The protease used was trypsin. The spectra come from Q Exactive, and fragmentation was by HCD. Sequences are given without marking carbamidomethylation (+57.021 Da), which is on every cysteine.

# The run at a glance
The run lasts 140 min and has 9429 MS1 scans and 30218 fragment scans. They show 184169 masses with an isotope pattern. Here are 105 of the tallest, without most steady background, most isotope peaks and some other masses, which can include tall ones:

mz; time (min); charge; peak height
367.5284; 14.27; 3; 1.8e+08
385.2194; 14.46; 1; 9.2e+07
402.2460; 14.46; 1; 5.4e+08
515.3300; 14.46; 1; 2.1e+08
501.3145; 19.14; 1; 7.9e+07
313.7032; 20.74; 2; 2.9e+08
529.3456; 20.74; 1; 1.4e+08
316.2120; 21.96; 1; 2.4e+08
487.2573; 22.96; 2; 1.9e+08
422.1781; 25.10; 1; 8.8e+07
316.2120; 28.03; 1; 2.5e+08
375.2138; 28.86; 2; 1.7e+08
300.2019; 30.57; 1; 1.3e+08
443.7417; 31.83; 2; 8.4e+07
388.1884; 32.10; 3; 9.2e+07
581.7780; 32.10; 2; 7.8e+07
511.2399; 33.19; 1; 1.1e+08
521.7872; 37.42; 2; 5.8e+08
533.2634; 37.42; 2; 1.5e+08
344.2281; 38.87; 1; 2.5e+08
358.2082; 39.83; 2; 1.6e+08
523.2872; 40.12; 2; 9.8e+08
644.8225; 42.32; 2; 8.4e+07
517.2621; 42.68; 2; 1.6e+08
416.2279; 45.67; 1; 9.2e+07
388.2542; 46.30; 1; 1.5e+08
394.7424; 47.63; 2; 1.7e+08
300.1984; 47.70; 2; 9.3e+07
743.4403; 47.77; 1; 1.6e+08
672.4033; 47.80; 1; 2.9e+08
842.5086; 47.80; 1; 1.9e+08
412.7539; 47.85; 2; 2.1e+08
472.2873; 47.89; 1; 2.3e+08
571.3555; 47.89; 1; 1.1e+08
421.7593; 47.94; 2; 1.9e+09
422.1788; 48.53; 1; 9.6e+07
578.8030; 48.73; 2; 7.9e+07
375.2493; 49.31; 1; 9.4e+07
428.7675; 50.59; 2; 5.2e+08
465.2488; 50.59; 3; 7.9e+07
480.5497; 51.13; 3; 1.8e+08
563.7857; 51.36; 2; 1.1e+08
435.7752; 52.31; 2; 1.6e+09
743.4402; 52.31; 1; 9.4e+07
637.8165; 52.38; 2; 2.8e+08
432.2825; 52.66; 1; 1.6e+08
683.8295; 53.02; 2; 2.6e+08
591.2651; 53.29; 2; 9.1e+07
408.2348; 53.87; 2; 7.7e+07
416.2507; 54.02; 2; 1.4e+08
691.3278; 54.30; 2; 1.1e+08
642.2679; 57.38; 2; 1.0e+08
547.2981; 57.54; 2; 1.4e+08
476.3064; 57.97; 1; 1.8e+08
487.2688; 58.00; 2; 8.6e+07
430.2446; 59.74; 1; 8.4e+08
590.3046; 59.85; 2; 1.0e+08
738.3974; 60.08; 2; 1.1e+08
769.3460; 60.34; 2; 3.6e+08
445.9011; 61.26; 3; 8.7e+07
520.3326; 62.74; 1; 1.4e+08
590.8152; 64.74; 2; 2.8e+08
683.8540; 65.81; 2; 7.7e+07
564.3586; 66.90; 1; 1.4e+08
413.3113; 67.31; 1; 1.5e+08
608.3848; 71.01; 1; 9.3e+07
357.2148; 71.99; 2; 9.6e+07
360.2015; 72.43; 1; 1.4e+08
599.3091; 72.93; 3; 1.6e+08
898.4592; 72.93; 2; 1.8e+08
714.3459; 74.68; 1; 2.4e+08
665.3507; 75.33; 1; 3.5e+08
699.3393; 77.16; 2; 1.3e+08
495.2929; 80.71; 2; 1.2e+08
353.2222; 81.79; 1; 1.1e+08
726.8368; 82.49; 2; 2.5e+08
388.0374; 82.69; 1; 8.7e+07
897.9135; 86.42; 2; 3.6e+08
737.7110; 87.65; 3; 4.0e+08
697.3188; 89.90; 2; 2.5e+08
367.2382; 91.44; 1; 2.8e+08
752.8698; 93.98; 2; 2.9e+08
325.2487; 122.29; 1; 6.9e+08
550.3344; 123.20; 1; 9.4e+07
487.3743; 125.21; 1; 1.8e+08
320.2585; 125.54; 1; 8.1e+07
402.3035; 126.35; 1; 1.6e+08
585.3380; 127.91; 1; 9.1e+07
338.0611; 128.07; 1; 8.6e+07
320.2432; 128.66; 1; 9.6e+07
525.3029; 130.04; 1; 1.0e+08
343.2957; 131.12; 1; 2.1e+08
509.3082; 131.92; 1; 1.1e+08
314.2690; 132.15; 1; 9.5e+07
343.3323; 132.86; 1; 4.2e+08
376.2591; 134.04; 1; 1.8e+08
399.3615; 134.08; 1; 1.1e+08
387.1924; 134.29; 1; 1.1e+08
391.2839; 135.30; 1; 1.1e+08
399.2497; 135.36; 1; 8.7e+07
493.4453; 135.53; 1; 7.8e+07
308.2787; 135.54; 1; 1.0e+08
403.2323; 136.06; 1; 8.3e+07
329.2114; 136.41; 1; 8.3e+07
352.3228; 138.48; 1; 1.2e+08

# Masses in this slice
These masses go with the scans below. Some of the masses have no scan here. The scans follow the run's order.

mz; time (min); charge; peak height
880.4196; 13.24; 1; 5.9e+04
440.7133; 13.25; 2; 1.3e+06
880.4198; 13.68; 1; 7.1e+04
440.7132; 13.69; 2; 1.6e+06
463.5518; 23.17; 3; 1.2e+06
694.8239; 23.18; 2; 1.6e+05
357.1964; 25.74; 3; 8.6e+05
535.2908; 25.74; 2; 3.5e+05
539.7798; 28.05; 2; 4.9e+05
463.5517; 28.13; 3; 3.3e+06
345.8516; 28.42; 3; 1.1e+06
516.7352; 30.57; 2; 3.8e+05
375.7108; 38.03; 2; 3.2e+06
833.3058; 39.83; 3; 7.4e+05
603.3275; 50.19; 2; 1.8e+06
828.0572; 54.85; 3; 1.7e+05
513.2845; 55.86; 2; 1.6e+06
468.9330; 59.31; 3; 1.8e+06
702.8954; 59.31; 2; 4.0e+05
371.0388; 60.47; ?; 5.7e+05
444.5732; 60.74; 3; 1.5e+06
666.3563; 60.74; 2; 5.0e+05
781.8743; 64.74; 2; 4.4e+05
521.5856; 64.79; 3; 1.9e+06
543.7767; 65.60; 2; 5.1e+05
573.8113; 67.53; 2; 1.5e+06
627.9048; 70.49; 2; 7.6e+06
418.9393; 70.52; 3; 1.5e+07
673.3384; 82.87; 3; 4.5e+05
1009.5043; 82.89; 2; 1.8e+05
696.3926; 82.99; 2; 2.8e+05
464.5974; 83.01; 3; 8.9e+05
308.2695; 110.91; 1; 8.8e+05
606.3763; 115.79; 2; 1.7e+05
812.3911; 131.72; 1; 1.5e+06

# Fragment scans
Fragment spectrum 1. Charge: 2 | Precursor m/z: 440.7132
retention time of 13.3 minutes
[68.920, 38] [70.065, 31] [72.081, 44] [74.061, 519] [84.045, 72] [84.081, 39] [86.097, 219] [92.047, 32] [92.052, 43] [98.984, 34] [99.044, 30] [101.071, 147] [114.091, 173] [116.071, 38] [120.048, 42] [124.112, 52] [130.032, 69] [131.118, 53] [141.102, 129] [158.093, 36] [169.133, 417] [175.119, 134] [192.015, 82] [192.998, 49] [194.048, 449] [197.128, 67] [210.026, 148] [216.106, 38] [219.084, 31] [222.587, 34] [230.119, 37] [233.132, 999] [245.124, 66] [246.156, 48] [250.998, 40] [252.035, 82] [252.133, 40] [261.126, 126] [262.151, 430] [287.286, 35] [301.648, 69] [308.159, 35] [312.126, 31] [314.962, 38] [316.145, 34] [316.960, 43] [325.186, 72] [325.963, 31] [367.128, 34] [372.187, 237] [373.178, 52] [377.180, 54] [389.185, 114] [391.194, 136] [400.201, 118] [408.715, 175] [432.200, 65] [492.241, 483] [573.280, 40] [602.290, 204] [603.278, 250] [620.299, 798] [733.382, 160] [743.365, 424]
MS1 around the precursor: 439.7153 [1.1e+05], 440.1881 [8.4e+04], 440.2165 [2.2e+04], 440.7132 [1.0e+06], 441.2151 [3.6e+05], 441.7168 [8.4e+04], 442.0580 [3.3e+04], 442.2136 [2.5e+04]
Peak assignments: y(1) +R at 175.119; y(2) +S at 262.151; y(3) +E at 391.194; y(4) +T at 492.241; y(5) +Q at 620.299; y(6) +L at 733.382; b(2) +M[Oxidation]L at 261.126; b(3) +Q at 389.185; y(1)-NH3 at 158.093; y(2)-NH3 at 245.124; y(3)-H2O at 373.178; y(5)-H2O at 602.290; y(5)-NH3 at 603.278; y(5)-H2O++ at 301.648; b(2)-CH4SO at 197.128; b(3)-CH4SO at 325.186; a(1) at 120.048; a(2) at 233.132; precursor-CH4SO++ at 408.715; precursor-NH3++ at 432.200; immonium T at 74.061; immonium E-H2O at 84.045; immonium L/I at 86.097; immonium Q at 101.071
Best hit: M[Oxidation]LQTESR
Confidence: 0.99

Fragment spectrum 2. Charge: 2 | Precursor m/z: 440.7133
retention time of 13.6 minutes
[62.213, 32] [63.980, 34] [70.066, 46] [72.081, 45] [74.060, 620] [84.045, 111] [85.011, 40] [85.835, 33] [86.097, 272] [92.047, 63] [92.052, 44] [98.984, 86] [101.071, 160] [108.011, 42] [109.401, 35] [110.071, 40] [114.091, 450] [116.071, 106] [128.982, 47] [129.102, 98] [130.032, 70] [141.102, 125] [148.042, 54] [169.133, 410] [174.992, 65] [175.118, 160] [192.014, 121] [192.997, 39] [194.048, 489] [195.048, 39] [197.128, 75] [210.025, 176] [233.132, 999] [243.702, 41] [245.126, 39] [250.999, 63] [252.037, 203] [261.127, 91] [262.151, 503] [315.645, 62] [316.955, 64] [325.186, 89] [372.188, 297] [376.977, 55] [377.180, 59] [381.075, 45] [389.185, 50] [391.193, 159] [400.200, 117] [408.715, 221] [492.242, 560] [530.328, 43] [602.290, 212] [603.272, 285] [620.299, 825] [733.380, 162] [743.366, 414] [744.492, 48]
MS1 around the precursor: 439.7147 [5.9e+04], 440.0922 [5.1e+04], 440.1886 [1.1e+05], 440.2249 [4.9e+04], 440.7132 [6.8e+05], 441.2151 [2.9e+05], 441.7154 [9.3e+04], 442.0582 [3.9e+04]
The same precursor as scan 1 and at about the same time. The peaks in common include that scan's b(2), b(3), y(1), y(2), y(3), y(4), y(5) and y(6).
Peak assignments: y(1) +R at 175.118; y(2) +S at 262.151; y(3) +E at 391.193; y(4) +T at 492.242; y(5) +Q at 620.299; y(6) +L at 733.380; b(2) +M[Oxidation]L at 261.127; b(3) +Q at 389.185; y(2)-NH3 at 245.126; y(5)-H2O at 602.290; y(5)-NH3 at 603.272; b(2)-CH4SO at 197.128; b(3)-CH4SO at 325.186; a(2) at 233.132; precursor-CH4SO++ at 408.715; immonium T at 74.060; immonium E-H2O at 84.045; immonium L/I at 86.097; immonium Q at 101.071
Best hit: M[Oxidation]LQTESR
Confidence: 0.99

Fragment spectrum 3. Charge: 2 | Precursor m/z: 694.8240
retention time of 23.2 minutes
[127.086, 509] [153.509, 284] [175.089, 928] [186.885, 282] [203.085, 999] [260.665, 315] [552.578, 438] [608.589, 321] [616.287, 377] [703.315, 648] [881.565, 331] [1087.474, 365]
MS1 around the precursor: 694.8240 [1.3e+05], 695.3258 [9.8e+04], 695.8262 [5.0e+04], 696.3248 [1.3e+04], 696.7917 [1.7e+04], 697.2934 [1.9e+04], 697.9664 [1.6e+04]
Peak assignments: y(5) at 616.287; y(6) +S at 703.315; y(10) at 1087.474; b(2) +AM at 203.085; a(2) at 175.089
Best hit: AMVGNNVSHAM[Oxidation]NK
Confidence: 0.90

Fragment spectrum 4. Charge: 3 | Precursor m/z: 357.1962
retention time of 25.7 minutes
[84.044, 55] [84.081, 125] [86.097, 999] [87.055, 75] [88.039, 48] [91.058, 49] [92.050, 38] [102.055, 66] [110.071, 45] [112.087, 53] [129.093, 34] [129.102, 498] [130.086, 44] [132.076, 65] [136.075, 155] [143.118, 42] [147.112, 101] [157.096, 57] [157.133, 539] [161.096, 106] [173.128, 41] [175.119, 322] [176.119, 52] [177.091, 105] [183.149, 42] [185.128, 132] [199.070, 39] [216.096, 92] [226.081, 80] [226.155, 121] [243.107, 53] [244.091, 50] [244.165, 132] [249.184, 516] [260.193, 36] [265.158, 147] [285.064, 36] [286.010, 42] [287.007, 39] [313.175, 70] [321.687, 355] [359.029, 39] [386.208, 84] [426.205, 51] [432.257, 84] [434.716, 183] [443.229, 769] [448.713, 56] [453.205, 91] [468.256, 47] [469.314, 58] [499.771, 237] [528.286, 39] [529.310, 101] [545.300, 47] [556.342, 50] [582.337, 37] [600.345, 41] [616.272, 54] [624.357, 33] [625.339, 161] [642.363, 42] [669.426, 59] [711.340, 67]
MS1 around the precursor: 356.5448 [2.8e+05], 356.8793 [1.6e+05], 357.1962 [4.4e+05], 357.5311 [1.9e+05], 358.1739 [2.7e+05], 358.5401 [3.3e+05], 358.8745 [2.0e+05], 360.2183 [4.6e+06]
Peak assignments: y(1) +R at 175.119; y(5) at 642.363; y(5)++ at 321.687; y(6)++ +E at 386.208; y(7)++ +N at 443.229; y(8)++ +L at 499.771; b(2) +AL at 185.128; y(4)-NH3 at 528.286; y(5)-H2O at 624.357; y(5)-NH3 at 625.339; y(5)-NH3++ at 313.175; y(7)-NH3++ at 434.716; a(2) at 157.133; internal NE-CO at 216.096; internal NE-H2O at 226.081; internal NE at 244.091; internal PVRD at 468.256; immonium E-H2O at 84.044; immonium L/I at 86.097; immonium N at 87.055; immonium D at 88.039; immonium E at 102.055; immonium R-NH3 at 112.087
Best hit: ALNEPVRDR
Confidence: 0.99

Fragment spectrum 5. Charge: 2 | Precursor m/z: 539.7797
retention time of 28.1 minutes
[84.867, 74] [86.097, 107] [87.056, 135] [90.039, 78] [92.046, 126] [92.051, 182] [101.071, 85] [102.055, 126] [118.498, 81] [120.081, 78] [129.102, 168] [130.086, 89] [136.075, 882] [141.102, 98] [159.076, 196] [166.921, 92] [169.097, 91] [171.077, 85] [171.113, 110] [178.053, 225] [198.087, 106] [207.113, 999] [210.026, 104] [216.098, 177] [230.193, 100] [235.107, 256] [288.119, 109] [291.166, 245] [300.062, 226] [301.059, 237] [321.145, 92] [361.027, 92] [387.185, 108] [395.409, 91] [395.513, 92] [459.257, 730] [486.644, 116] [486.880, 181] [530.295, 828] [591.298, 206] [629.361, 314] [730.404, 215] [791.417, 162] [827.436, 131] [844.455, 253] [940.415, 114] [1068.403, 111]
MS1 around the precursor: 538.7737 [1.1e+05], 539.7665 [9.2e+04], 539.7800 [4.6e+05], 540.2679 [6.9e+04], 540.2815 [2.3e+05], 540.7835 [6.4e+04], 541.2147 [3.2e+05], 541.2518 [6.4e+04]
Peak assignments: y(3) +SGK at 291.166; y(5) +PA at 459.257; y(6) +A at 530.295; y(7) +V at 629.361; y(8) +T at 730.404; y(9) +N at 844.455; b(2) +AY at 235.107; y(1)-H2O at 129.102; y(1)-NH3 at 130.086; a(2) at 207.113; internal AP-CO at 141.102; internal AS at 159.076; internal AP at 169.097; internal VA at 171.113; internal NT-H2O at 198.087; internal NT at 216.098; immonium N at 87.056; immonium Y at 136.075
Best hit: AYNTVAPASGK
Confidence: 0.99

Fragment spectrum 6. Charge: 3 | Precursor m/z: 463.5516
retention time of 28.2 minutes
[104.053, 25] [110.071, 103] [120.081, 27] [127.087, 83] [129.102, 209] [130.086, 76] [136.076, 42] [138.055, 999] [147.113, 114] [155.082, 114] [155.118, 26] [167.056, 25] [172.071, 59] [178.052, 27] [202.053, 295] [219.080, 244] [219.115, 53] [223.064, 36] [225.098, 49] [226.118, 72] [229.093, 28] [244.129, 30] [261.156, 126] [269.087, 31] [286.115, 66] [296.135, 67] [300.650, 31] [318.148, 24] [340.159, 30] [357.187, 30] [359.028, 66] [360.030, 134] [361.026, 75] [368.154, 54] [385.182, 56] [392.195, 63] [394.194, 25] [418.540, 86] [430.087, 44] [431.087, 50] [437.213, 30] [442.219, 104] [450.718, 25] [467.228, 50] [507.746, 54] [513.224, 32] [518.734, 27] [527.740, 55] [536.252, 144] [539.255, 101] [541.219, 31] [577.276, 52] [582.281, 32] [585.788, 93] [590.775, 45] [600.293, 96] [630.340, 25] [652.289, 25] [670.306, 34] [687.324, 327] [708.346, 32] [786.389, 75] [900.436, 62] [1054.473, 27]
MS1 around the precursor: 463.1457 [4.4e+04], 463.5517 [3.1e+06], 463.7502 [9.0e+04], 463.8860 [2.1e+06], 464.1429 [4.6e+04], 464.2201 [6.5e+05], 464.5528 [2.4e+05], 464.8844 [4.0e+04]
Peak assignments: y(1) +K at 147.113; y(2) +N at 261.156; y(3) +M at 392.195; y(5) +HA at 600.293; y(5)++ at 300.650; y(6) +S at 687.324; y(7) +V at 786.389; y(8) +N at 900.436; y(8)++ at 450.718; y(9)++ +N at 507.746; y(10)++ +G at 536.252; y(11)++ +V at 585.788; b(2) +AM[Oxidation] at 219.080; b(3) +V at 318.148; y(1)-H2O at 129.102; y(1)-NH3 at 130.086; y(2)-NH3 at 244.129; y(10)-NH3 at 1054.473; y(10)-NH3++ at 527.740; y(11)-NH3++ at 577.276; b(2)-CH4SO at 155.082; b(6)-CH4SO at 539.255; precursor-CH4SO+++ at 442.219; internal GNN at 286.115; internal SHA at 296.135; internal VGNN at 385.182; immonium M at 104.053; immonium H at 110.071
Best hit: AM[Oxidation]VGNNVSHAMNK
Confidence: 0.99

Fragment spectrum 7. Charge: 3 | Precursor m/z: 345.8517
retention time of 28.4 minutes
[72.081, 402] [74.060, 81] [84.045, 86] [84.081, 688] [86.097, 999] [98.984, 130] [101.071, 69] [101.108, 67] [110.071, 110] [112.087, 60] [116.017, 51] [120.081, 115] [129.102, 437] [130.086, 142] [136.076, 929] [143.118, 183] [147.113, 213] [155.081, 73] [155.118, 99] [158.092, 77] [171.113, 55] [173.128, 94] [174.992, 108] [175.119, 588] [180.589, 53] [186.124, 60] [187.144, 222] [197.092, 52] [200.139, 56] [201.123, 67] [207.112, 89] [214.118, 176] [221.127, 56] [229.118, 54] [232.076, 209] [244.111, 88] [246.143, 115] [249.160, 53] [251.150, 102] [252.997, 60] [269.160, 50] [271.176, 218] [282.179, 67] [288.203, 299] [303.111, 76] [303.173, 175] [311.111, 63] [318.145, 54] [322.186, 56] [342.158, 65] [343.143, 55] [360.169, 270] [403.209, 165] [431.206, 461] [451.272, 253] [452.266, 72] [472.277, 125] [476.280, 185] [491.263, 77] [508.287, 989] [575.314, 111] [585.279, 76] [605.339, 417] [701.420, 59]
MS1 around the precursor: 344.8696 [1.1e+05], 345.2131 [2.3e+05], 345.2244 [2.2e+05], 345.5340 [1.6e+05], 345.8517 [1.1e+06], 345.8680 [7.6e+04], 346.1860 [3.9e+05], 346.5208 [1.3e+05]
Peak assignments: y(1) +R at 175.119; y(2) +I at 288.203; y(4) +GY at 508.287; y(5) +P at 605.339; y(5)++ at 303.173; b(2) +KA at 200.139; b(3) +C at 360.169; b(3)++ at 180.589; b(4) +A at 431.206; b(6) +PG at 585.279; y(1)-NH3 at 158.092; y(2)-NH3 at 271.176; y(4)-NH3 at 491.263; b(3)-H2O at 342.158; b(3)-NH3 at 343.143; a(1) at 101.108; a(4) at 403.209; internal PG at 155.081; internal AC at 232.076; internal ACA at 303.111; internal PGY at 318.145; immonium K-NH3 at 84.081; immonium L/I at 86.097; immonium R-NH3 at 112.087; immonium Y at 136.076
Best hit: KACAPGYIR
Confidence: 0.99

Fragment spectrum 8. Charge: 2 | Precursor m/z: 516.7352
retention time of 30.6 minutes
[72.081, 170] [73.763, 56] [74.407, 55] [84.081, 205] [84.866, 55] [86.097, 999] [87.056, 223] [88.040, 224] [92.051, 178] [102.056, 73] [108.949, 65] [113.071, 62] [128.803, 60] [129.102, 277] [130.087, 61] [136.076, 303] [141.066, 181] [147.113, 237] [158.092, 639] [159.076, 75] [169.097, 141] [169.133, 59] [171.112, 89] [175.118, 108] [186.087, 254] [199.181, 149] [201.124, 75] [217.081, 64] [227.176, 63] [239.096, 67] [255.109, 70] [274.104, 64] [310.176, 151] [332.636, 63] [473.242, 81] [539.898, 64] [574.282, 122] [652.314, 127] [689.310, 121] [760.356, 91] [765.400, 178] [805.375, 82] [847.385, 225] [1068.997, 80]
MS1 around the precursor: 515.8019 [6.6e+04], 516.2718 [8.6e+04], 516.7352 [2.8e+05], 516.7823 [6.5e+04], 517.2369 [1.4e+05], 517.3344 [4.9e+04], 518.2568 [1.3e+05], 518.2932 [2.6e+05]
Peak assignments: y(1) +K at 147.113; y(2) +Y at 310.176; y(3) +Y at 473.242; y(4) +T at 574.282; y(5) +D at 689.310; y(6) +A at 760.356; y(7) +S at 847.385; b(2) +NA at 186.087; y(1)-H2O at 129.102; y(1)-NH3 at 130.087; b(3)-H2O at 255.109; a(1) at 87.056; a(2) at 158.092; internal SAD at 274.104; immonium K-NH3 at 84.081; immonium D at 88.040; immonium Y at 136.076
Best hit: NASADTYYK
Confidence: 0.99

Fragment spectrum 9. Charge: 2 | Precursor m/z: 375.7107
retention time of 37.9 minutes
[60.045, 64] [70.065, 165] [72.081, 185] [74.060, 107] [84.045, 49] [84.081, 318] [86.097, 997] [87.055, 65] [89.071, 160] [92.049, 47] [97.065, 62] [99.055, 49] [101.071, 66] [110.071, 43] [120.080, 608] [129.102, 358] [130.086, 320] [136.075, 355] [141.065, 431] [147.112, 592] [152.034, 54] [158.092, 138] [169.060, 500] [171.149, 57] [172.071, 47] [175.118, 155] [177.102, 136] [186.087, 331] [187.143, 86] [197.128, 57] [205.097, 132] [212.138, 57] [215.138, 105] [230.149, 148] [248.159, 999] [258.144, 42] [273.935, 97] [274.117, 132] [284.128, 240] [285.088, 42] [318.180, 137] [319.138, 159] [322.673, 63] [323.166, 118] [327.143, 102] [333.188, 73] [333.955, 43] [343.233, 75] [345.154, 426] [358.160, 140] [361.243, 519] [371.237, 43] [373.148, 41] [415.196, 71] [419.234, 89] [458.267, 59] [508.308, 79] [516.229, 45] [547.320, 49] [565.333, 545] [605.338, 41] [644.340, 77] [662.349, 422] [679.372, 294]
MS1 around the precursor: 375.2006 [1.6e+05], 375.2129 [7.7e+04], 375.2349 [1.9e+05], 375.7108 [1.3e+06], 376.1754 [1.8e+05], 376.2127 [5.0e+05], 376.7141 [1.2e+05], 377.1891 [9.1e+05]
Peak assignments: y(1) +K at 147.112; y(3) +TI at 361.243; y(4) +F at 508.308; y(5) +G at 565.333; y(6) +N at 679.372; b(2) +AN at 186.087; y(1)-H2O at 129.102; y(1)-NH3 at 130.086; y(3)-H2O at 343.233; y(5)-H2O at 547.320; y(6)-NH3 at 662.349; b(2)-NH3 at 169.060; b(4)-NH3 at 373.148; a(2) at 158.092; internal NG at 172.071; internal GF-CO at 177.102; internal TI-CO at 187.143; internal TI-H2O at 197.128; internal GF at 205.097; internal TI at 215.138; internal NGF at 319.138; immonium T at 74.060; immonium K-NH3 at 84.081; immonium L/I at 86.097; immonium N at 87.055; immonium F at 120.080
Best hit: ANGFTIK
Confidence: 0.70
Competing matches: ANGFITK, probability 0.15; something unlisted, probability 0.15
These differ by one swap of neighbours.

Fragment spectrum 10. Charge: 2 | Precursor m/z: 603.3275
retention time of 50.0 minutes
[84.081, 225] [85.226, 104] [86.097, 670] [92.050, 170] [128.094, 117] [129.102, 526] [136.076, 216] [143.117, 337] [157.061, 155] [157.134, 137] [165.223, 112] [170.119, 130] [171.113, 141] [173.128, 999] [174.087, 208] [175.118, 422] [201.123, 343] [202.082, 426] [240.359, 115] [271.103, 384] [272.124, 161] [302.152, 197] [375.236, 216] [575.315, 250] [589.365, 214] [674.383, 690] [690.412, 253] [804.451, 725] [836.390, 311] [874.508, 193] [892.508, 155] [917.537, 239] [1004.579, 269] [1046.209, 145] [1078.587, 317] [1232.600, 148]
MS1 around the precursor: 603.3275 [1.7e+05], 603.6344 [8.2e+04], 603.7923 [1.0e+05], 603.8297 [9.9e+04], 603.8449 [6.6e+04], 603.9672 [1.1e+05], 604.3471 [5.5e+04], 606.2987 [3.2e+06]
Peak assignments: y(1) +R at 175.118; y(3) +TV at 375.236; y(5) +TL at 589.365; y(6) +T at 690.412; y(7) +N at 804.451; y(8) +I at 917.537; y(9) +S at 1004.579; b(2) +NS at 202.082; b(3)-H2O at 271.103; a(2) at 174.087; immonium L/I at 86.097
Best hit: NSSINTTLTVR
Confidence: 0.50
Competing matches: NSSINTTITVR, probability 0.50
I/L variants: identical fragment masses.

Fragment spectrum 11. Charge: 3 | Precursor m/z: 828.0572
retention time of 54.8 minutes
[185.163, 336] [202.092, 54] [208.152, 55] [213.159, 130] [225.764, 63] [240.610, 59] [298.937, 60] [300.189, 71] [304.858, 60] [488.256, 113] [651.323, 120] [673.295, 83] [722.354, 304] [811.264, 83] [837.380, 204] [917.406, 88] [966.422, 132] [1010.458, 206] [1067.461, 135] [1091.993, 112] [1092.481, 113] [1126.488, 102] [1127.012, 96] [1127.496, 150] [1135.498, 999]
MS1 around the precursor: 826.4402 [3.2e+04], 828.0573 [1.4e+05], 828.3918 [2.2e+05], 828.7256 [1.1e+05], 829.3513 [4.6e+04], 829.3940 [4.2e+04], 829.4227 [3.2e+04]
Peak assignments: y(4) at 488.256; y(5) +Y at 651.323; y(6) +A at 722.354; y(7) +D at 837.380; y(8) +E at 966.422; y(19)++ at 1010.458; y(20)++ +Y at 1091.993; y(21)++ +S at 1135.498; b(2) +VI at 213.159; b(3) +S at 300.189; y(21)-H2O++ at 1126.488; a(2) at 185.163
Best hit: VISYGEERPAAAGTNEDAYAQNR
Confidence: 0.90

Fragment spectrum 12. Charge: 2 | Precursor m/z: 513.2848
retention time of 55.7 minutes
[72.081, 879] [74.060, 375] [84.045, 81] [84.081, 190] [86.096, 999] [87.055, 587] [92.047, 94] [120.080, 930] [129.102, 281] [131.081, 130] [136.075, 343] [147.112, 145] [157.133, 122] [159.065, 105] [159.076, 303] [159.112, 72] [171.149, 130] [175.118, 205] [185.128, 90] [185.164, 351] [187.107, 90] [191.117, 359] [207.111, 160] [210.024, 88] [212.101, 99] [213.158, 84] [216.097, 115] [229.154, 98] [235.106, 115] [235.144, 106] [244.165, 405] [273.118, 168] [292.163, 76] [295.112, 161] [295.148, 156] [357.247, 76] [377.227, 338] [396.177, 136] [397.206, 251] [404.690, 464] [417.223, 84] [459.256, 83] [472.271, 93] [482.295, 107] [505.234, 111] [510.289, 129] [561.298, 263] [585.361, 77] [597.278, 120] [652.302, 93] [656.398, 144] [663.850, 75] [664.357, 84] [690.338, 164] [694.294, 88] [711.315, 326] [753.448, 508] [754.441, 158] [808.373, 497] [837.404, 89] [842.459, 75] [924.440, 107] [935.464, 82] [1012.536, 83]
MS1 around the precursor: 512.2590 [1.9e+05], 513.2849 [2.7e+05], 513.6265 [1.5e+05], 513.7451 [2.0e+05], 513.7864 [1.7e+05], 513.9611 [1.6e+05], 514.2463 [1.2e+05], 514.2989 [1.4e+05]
Peak assignments: y(1) +K at 147.112; y(2) +P at 244.165; y(3) +L at 357.247; y(4) +D at 472.271; y(5) +L at 585.361; y(6) +A at 656.398; y(7) +P at 753.448; y(7)++ at 377.227; b(2) +TG at 159.076; b(3) +N at 273.118; y(1)-H2O at 129.102; a(1) at 74.060; a(2) at 131.081; internal PALD at 397.206; internal PALDL at 510.289; immonium K-NH3 at 84.081; immonium L/I at 86.096; immonium N at 87.055
Best hit: TGNPALDLPK
Confidence: 0.99

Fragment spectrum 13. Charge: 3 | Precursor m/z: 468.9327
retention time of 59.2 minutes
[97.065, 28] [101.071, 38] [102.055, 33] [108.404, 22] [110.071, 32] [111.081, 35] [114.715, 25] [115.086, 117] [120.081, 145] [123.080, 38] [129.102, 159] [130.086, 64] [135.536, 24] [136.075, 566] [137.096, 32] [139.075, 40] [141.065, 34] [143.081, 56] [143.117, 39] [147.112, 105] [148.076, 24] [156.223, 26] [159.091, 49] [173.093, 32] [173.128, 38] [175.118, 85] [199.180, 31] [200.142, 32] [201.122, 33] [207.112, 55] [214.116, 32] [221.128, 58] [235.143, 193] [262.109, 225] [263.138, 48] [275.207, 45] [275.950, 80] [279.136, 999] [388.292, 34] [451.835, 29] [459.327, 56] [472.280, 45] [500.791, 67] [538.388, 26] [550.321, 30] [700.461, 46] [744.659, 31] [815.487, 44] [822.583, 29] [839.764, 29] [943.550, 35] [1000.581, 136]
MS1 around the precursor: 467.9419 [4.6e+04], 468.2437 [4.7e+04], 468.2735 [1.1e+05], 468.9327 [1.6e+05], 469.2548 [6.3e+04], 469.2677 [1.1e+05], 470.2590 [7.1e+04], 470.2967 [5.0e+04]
Peak assignments: y(1) +K at 147.112; y(2) +K at 275.207; y(3) +L at 388.292; y(4) +A at 459.327; y(6) +LQ at 700.461; y(7) +D at 815.487; y(9) +GA at 943.550; y(9)++ at 472.280; y(10) +G at 1000.581; y(10)++ at 500.791; y(11)++ +V at 550.321; b(2) +AA at 143.081; y(1)-H2O at 129.102; y(1)-NH3 at 130.086; a(2) at 115.086; internal VGG at 214.116; immonium Q at 101.071; immonium Y at 136.075
Best hit: AAYVGGADLQALKK
Confidence: 0.99

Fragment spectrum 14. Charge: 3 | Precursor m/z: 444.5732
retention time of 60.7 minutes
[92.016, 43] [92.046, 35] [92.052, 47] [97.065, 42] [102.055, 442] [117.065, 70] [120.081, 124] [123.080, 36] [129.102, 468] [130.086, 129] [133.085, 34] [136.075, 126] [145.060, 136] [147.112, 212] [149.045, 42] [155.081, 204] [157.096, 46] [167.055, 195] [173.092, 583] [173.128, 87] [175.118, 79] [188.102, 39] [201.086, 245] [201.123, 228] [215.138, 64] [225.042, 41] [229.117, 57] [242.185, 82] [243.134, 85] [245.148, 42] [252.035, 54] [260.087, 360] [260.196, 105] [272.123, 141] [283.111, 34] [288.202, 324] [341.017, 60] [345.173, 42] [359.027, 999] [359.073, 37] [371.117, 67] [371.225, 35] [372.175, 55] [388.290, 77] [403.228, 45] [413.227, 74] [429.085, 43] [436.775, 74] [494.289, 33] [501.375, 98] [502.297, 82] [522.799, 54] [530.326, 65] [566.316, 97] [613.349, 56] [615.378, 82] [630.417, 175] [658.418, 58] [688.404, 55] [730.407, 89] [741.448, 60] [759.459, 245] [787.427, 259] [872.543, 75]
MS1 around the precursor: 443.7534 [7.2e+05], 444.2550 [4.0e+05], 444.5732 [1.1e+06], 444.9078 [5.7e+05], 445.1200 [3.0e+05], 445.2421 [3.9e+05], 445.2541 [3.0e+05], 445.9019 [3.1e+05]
Peak assignments: y(1) +K at 147.112; y(2) +I at 260.196; y(3) +K at 388.290; y(4) +L at 501.375; y(5) +E at 630.417; y(6) +E at 759.459; y(7) +L at 872.543; y(7)++ at 436.775; y(8)++ +D at 494.289; y(9)++ +G at 522.799; y(10)++ +S at 566.316; b(2) +AE at 201.086; y(1)-H2O at 129.102; y(1)-NH3 at 130.086; y(2)-H2O at 242.185; y(6)-H2O at 741.448; y(6)-H2O++ at 371.225; a(2) at 173.092; internal SGD at 260.087; internal LEE at 372.175; immonium E at 102.055
Best hit: AESGDLEELKIK
Confidence: 0.99

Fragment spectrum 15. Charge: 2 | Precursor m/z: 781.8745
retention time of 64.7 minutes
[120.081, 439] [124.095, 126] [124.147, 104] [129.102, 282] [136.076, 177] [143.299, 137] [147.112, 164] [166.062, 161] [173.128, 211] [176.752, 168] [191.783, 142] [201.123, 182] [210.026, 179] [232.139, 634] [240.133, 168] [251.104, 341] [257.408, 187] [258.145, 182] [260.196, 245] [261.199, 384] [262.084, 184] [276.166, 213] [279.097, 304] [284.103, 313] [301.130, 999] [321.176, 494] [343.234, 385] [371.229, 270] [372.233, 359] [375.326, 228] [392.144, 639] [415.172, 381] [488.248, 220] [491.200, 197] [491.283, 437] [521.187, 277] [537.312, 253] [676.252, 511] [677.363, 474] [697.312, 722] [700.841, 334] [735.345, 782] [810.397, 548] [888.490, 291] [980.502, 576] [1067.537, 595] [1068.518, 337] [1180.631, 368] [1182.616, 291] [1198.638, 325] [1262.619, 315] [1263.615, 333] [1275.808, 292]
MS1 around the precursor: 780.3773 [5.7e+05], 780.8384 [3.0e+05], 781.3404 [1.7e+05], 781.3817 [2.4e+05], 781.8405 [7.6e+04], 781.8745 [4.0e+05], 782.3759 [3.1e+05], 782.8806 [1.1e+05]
Peak assignments: y(1) +K at 147.112; y(3) +SS at 321.176; y(5) +GI at 491.283; y(6) +W at 677.363; y(11) at 1262.619; b(2) +YH at 301.130; b(3) +N at 415.172; b(5) +M[Oxidation]N at 676.252; y(1)-H2O at 129.102; internal GIS-H2O at 240.133; internal GIS at 258.145; immonium Y at 136.076; y(11) iso1 at 1263.615
Best hit: YHNM[Oxidation]NPIWGISSK
Confidence: 0.99

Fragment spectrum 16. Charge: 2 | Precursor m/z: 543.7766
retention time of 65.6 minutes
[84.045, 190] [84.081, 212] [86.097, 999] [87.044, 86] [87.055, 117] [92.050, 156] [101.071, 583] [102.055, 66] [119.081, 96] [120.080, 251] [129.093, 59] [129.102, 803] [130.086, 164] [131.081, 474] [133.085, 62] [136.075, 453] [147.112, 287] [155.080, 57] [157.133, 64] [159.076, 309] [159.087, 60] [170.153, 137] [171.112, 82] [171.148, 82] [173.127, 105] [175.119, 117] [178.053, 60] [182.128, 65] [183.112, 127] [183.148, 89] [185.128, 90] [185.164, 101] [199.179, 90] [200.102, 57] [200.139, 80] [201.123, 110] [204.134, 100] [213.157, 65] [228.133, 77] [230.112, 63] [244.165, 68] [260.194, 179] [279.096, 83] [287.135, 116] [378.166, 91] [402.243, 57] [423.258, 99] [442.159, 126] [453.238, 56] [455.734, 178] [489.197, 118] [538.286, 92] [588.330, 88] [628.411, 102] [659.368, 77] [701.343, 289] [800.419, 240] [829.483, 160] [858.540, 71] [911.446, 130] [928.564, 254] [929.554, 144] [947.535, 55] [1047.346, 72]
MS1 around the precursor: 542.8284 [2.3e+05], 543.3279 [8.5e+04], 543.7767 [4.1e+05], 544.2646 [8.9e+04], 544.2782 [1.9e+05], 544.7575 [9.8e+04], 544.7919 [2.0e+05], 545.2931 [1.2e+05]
Peak assignments: y(1) +K at 147.112; y(2) +L at 260.194; y(3) +Y at 423.258; y(4) +D at 538.286; y(5) +Y at 701.343; y(6) +V at 800.419; b(2) +SA at 159.076; b(3) +Q at 287.135; y(1)-H2O at 129.102; y(1)-NH3 at 130.086; y(7)-NH3 at 911.446; y(7)-H2O++ at 455.734; a(2) at 131.081; internal VYD at 378.166; internal YDY at 442.159; immonium Q-NH3 at 84.045; immonium K-NH3 at 84.081; immonium L/I at 86.097; immonium Q at 101.071; immonium Y at 136.075
Best hit: SAQVYDYLK
Confidence: 0.99

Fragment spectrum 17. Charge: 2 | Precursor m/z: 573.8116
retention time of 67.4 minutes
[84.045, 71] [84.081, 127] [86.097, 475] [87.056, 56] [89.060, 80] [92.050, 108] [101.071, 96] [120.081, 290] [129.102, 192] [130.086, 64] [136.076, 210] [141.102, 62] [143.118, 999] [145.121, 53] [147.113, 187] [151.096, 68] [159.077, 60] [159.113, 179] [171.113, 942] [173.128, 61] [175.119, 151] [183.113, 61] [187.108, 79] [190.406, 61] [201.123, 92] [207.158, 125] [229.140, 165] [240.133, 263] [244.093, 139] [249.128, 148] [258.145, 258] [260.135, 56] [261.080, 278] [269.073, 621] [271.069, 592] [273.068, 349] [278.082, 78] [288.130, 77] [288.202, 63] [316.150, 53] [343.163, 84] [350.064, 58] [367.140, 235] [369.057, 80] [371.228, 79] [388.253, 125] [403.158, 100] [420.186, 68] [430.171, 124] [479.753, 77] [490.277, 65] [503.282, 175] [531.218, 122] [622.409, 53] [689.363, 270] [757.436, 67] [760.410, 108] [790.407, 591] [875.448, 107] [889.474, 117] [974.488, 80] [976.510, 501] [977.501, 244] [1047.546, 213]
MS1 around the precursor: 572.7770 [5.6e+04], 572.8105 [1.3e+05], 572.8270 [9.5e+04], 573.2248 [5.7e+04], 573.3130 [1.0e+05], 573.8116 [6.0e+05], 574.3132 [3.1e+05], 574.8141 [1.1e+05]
Peak assignments: none made
Best hit: no confident match

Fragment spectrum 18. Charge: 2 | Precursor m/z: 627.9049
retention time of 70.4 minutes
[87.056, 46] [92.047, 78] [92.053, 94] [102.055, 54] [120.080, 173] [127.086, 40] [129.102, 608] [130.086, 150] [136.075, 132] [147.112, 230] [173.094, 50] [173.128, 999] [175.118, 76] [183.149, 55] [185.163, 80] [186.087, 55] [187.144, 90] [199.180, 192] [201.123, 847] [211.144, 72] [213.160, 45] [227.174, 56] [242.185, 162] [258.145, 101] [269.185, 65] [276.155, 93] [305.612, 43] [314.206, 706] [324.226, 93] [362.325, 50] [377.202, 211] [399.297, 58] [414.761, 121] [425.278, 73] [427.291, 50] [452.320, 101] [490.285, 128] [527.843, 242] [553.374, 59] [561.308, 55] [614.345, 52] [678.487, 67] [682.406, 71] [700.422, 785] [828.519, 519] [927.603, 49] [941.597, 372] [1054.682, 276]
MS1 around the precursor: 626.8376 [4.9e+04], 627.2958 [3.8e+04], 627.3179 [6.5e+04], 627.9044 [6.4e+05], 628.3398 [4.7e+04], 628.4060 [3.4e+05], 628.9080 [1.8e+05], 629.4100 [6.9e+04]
Peak assignments: y(1) +K at 147.112; y(2) +E at 276.155; y(3) +T at 377.202; y(4) +I at 490.285; y(6) +PI at 700.422; y(7) +K at 828.519; y(7)++ at 414.761; y(8) +I at 941.597; y(9) +L at 1054.682; y(9)++ at 527.843; b(2) +SI at 201.123; b(3) +L at 314.206; b(4) +I at 427.291; y(1)-H2O at 129.102; y(1)-NH3 at 130.086; y(2)-H2O at 258.145; y(6)-H2O at 682.406; a(2) at 173.128; a(4) at 399.297; internal PI-CO at 183.149; internal IL-CO at 199.180; internal PI at 211.144; internal IL at 227.174; internal IK at 242.185; internal PII at 324.226; internal LIKP at 452.320; immonium E at 102.055
Best hit: SILIKPIITEK
Confidence: 0.99

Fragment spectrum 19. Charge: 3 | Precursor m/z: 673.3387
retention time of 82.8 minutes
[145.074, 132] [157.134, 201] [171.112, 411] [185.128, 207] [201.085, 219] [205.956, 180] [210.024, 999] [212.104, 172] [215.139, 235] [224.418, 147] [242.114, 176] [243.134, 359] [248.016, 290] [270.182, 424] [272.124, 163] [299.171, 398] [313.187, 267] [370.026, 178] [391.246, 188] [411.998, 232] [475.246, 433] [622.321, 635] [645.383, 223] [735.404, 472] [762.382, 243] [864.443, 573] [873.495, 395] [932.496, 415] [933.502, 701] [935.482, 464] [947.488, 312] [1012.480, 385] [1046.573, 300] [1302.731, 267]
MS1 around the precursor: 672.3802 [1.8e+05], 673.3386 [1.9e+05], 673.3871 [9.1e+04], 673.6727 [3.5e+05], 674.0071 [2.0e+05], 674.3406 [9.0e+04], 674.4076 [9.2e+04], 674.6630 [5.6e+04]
Peak assignments: y(4) at 475.246; y(5) +F at 622.321; y(6) +I at 735.404; y(7) +E at 864.443; y(8) +A at 935.482; b(2) +VA at 171.112; b(3) +V at 270.182; b(12) at 1012.480; internal GGP at 212.104; internal GPS at 242.114; internal AAE at 272.124; internal VVGG at 313.187
Best hit: VAVVGGGPSGACAAEIFAQEK
Confidence: 0.90

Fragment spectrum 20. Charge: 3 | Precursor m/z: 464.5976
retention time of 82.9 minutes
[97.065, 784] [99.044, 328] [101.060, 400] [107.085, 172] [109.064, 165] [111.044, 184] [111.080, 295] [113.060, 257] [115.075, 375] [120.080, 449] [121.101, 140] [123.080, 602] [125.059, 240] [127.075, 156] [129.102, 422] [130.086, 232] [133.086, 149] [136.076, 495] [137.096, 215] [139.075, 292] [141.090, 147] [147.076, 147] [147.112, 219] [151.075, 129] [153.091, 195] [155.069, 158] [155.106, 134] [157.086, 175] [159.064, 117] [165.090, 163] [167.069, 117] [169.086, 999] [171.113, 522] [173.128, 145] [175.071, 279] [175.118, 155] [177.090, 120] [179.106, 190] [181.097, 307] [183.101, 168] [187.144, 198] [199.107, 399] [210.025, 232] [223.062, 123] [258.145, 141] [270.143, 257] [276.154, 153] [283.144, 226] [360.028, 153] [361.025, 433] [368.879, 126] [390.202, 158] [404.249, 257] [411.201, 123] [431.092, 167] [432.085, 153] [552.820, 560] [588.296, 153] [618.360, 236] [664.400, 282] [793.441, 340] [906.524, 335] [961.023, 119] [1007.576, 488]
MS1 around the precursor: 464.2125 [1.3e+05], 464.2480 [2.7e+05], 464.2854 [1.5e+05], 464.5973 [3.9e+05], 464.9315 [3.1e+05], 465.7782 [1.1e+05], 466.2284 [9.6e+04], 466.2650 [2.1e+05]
Peak assignments: y(1) +K at 147.112; y(2) +E at 276.154; y(3) +K at 404.249; y(5) +FL at 664.400; y(6) +E at 793.441; y(7) +I at 906.524; y(8) +T at 1007.576; y(9)++ +P at 552.820; y(9)+++ at 368.879; b(2) +SS at 175.071; y(1)-H2O at 129.102; y(1)-NH3 at 130.086; y(2)-H2O at 258.145; b(3)-H2O at 270.143; a(2) at 147.076; internal IEF at 390.202; immonium F at 120.080
Best hit: SSIPTIEFLKEK
Confidence: 0.99

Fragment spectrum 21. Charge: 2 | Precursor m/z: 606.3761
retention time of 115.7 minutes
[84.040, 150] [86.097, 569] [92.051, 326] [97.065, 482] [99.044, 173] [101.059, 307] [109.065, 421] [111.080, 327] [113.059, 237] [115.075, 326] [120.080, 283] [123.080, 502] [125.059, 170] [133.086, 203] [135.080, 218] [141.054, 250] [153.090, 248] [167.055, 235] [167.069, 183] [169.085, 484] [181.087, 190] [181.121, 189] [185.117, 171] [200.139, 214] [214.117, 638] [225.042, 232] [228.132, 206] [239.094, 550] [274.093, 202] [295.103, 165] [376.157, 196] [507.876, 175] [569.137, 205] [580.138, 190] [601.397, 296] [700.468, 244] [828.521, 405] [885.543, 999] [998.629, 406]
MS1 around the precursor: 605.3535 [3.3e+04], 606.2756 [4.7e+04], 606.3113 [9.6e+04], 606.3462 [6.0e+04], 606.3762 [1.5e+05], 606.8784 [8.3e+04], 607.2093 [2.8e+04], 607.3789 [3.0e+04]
Peak assignments: y(5) at 601.397; y(6) +V at 700.468; y(7) +Q at 828.521; y(8) +G at 885.543; y(9) +I at 998.629; b(2) +VN at 214.117; immonium L/I at 86.097
Best hit: VNIGQVLISIR
Confidence: 0.99

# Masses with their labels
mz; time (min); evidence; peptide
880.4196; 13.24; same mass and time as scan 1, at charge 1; M[Oxidation]LQTESR
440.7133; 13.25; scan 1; M[Oxidation]LQTESR
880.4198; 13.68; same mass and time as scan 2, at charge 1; M[Oxidation]LQTESR
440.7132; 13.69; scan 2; M[Oxidation]LQTESR
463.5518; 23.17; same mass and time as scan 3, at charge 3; AMVGNNVSHAM[Oxidation]NK
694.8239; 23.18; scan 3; AMVGNNVSHAM[Oxidation]NK
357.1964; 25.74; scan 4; ALNEPVRDR
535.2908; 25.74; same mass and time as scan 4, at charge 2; ALNEPVRDR
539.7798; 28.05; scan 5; AYNTVAPASGK
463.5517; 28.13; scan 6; AM[Oxidation]VGNNVSHAMNK
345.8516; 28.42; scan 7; KACAPGYIR
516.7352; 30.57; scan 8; NASADTYYK
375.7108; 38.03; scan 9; ANGFTIK (uncertain)
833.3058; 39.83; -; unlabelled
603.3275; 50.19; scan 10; NSSINTTLTVR (I or L uncertain)
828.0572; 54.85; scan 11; VISYGEERPAAAGTNEDAYAQNR
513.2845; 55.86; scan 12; TGNPALDLPK
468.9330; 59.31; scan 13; AAYVGGADLQALKK
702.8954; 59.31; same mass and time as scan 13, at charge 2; AAYVGGADLQALKK
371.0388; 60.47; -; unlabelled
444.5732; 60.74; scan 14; AESGDLEELKIK
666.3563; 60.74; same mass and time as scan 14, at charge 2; AESGDLEELKIK
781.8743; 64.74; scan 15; YHNM[Oxidation]NPIWGISSK
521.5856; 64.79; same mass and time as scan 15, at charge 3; YHNM[Oxidation]NPIWGISSK
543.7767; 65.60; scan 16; SAQVYDYLK
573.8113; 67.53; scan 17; unlabelled
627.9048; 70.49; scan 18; SILIKPIITEK
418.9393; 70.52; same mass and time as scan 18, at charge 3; SILIKPIITEK
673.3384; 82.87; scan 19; VAVVGGGPSGACAAEIFAQEK
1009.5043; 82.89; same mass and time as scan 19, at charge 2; VAVVGGGPSGACAAEIFAQEK
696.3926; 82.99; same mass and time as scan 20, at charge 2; SSIPTIEFLKEK
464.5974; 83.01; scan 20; SSIPTIEFLKEK
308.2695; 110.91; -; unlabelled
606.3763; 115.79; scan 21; VNIGQVLISIR
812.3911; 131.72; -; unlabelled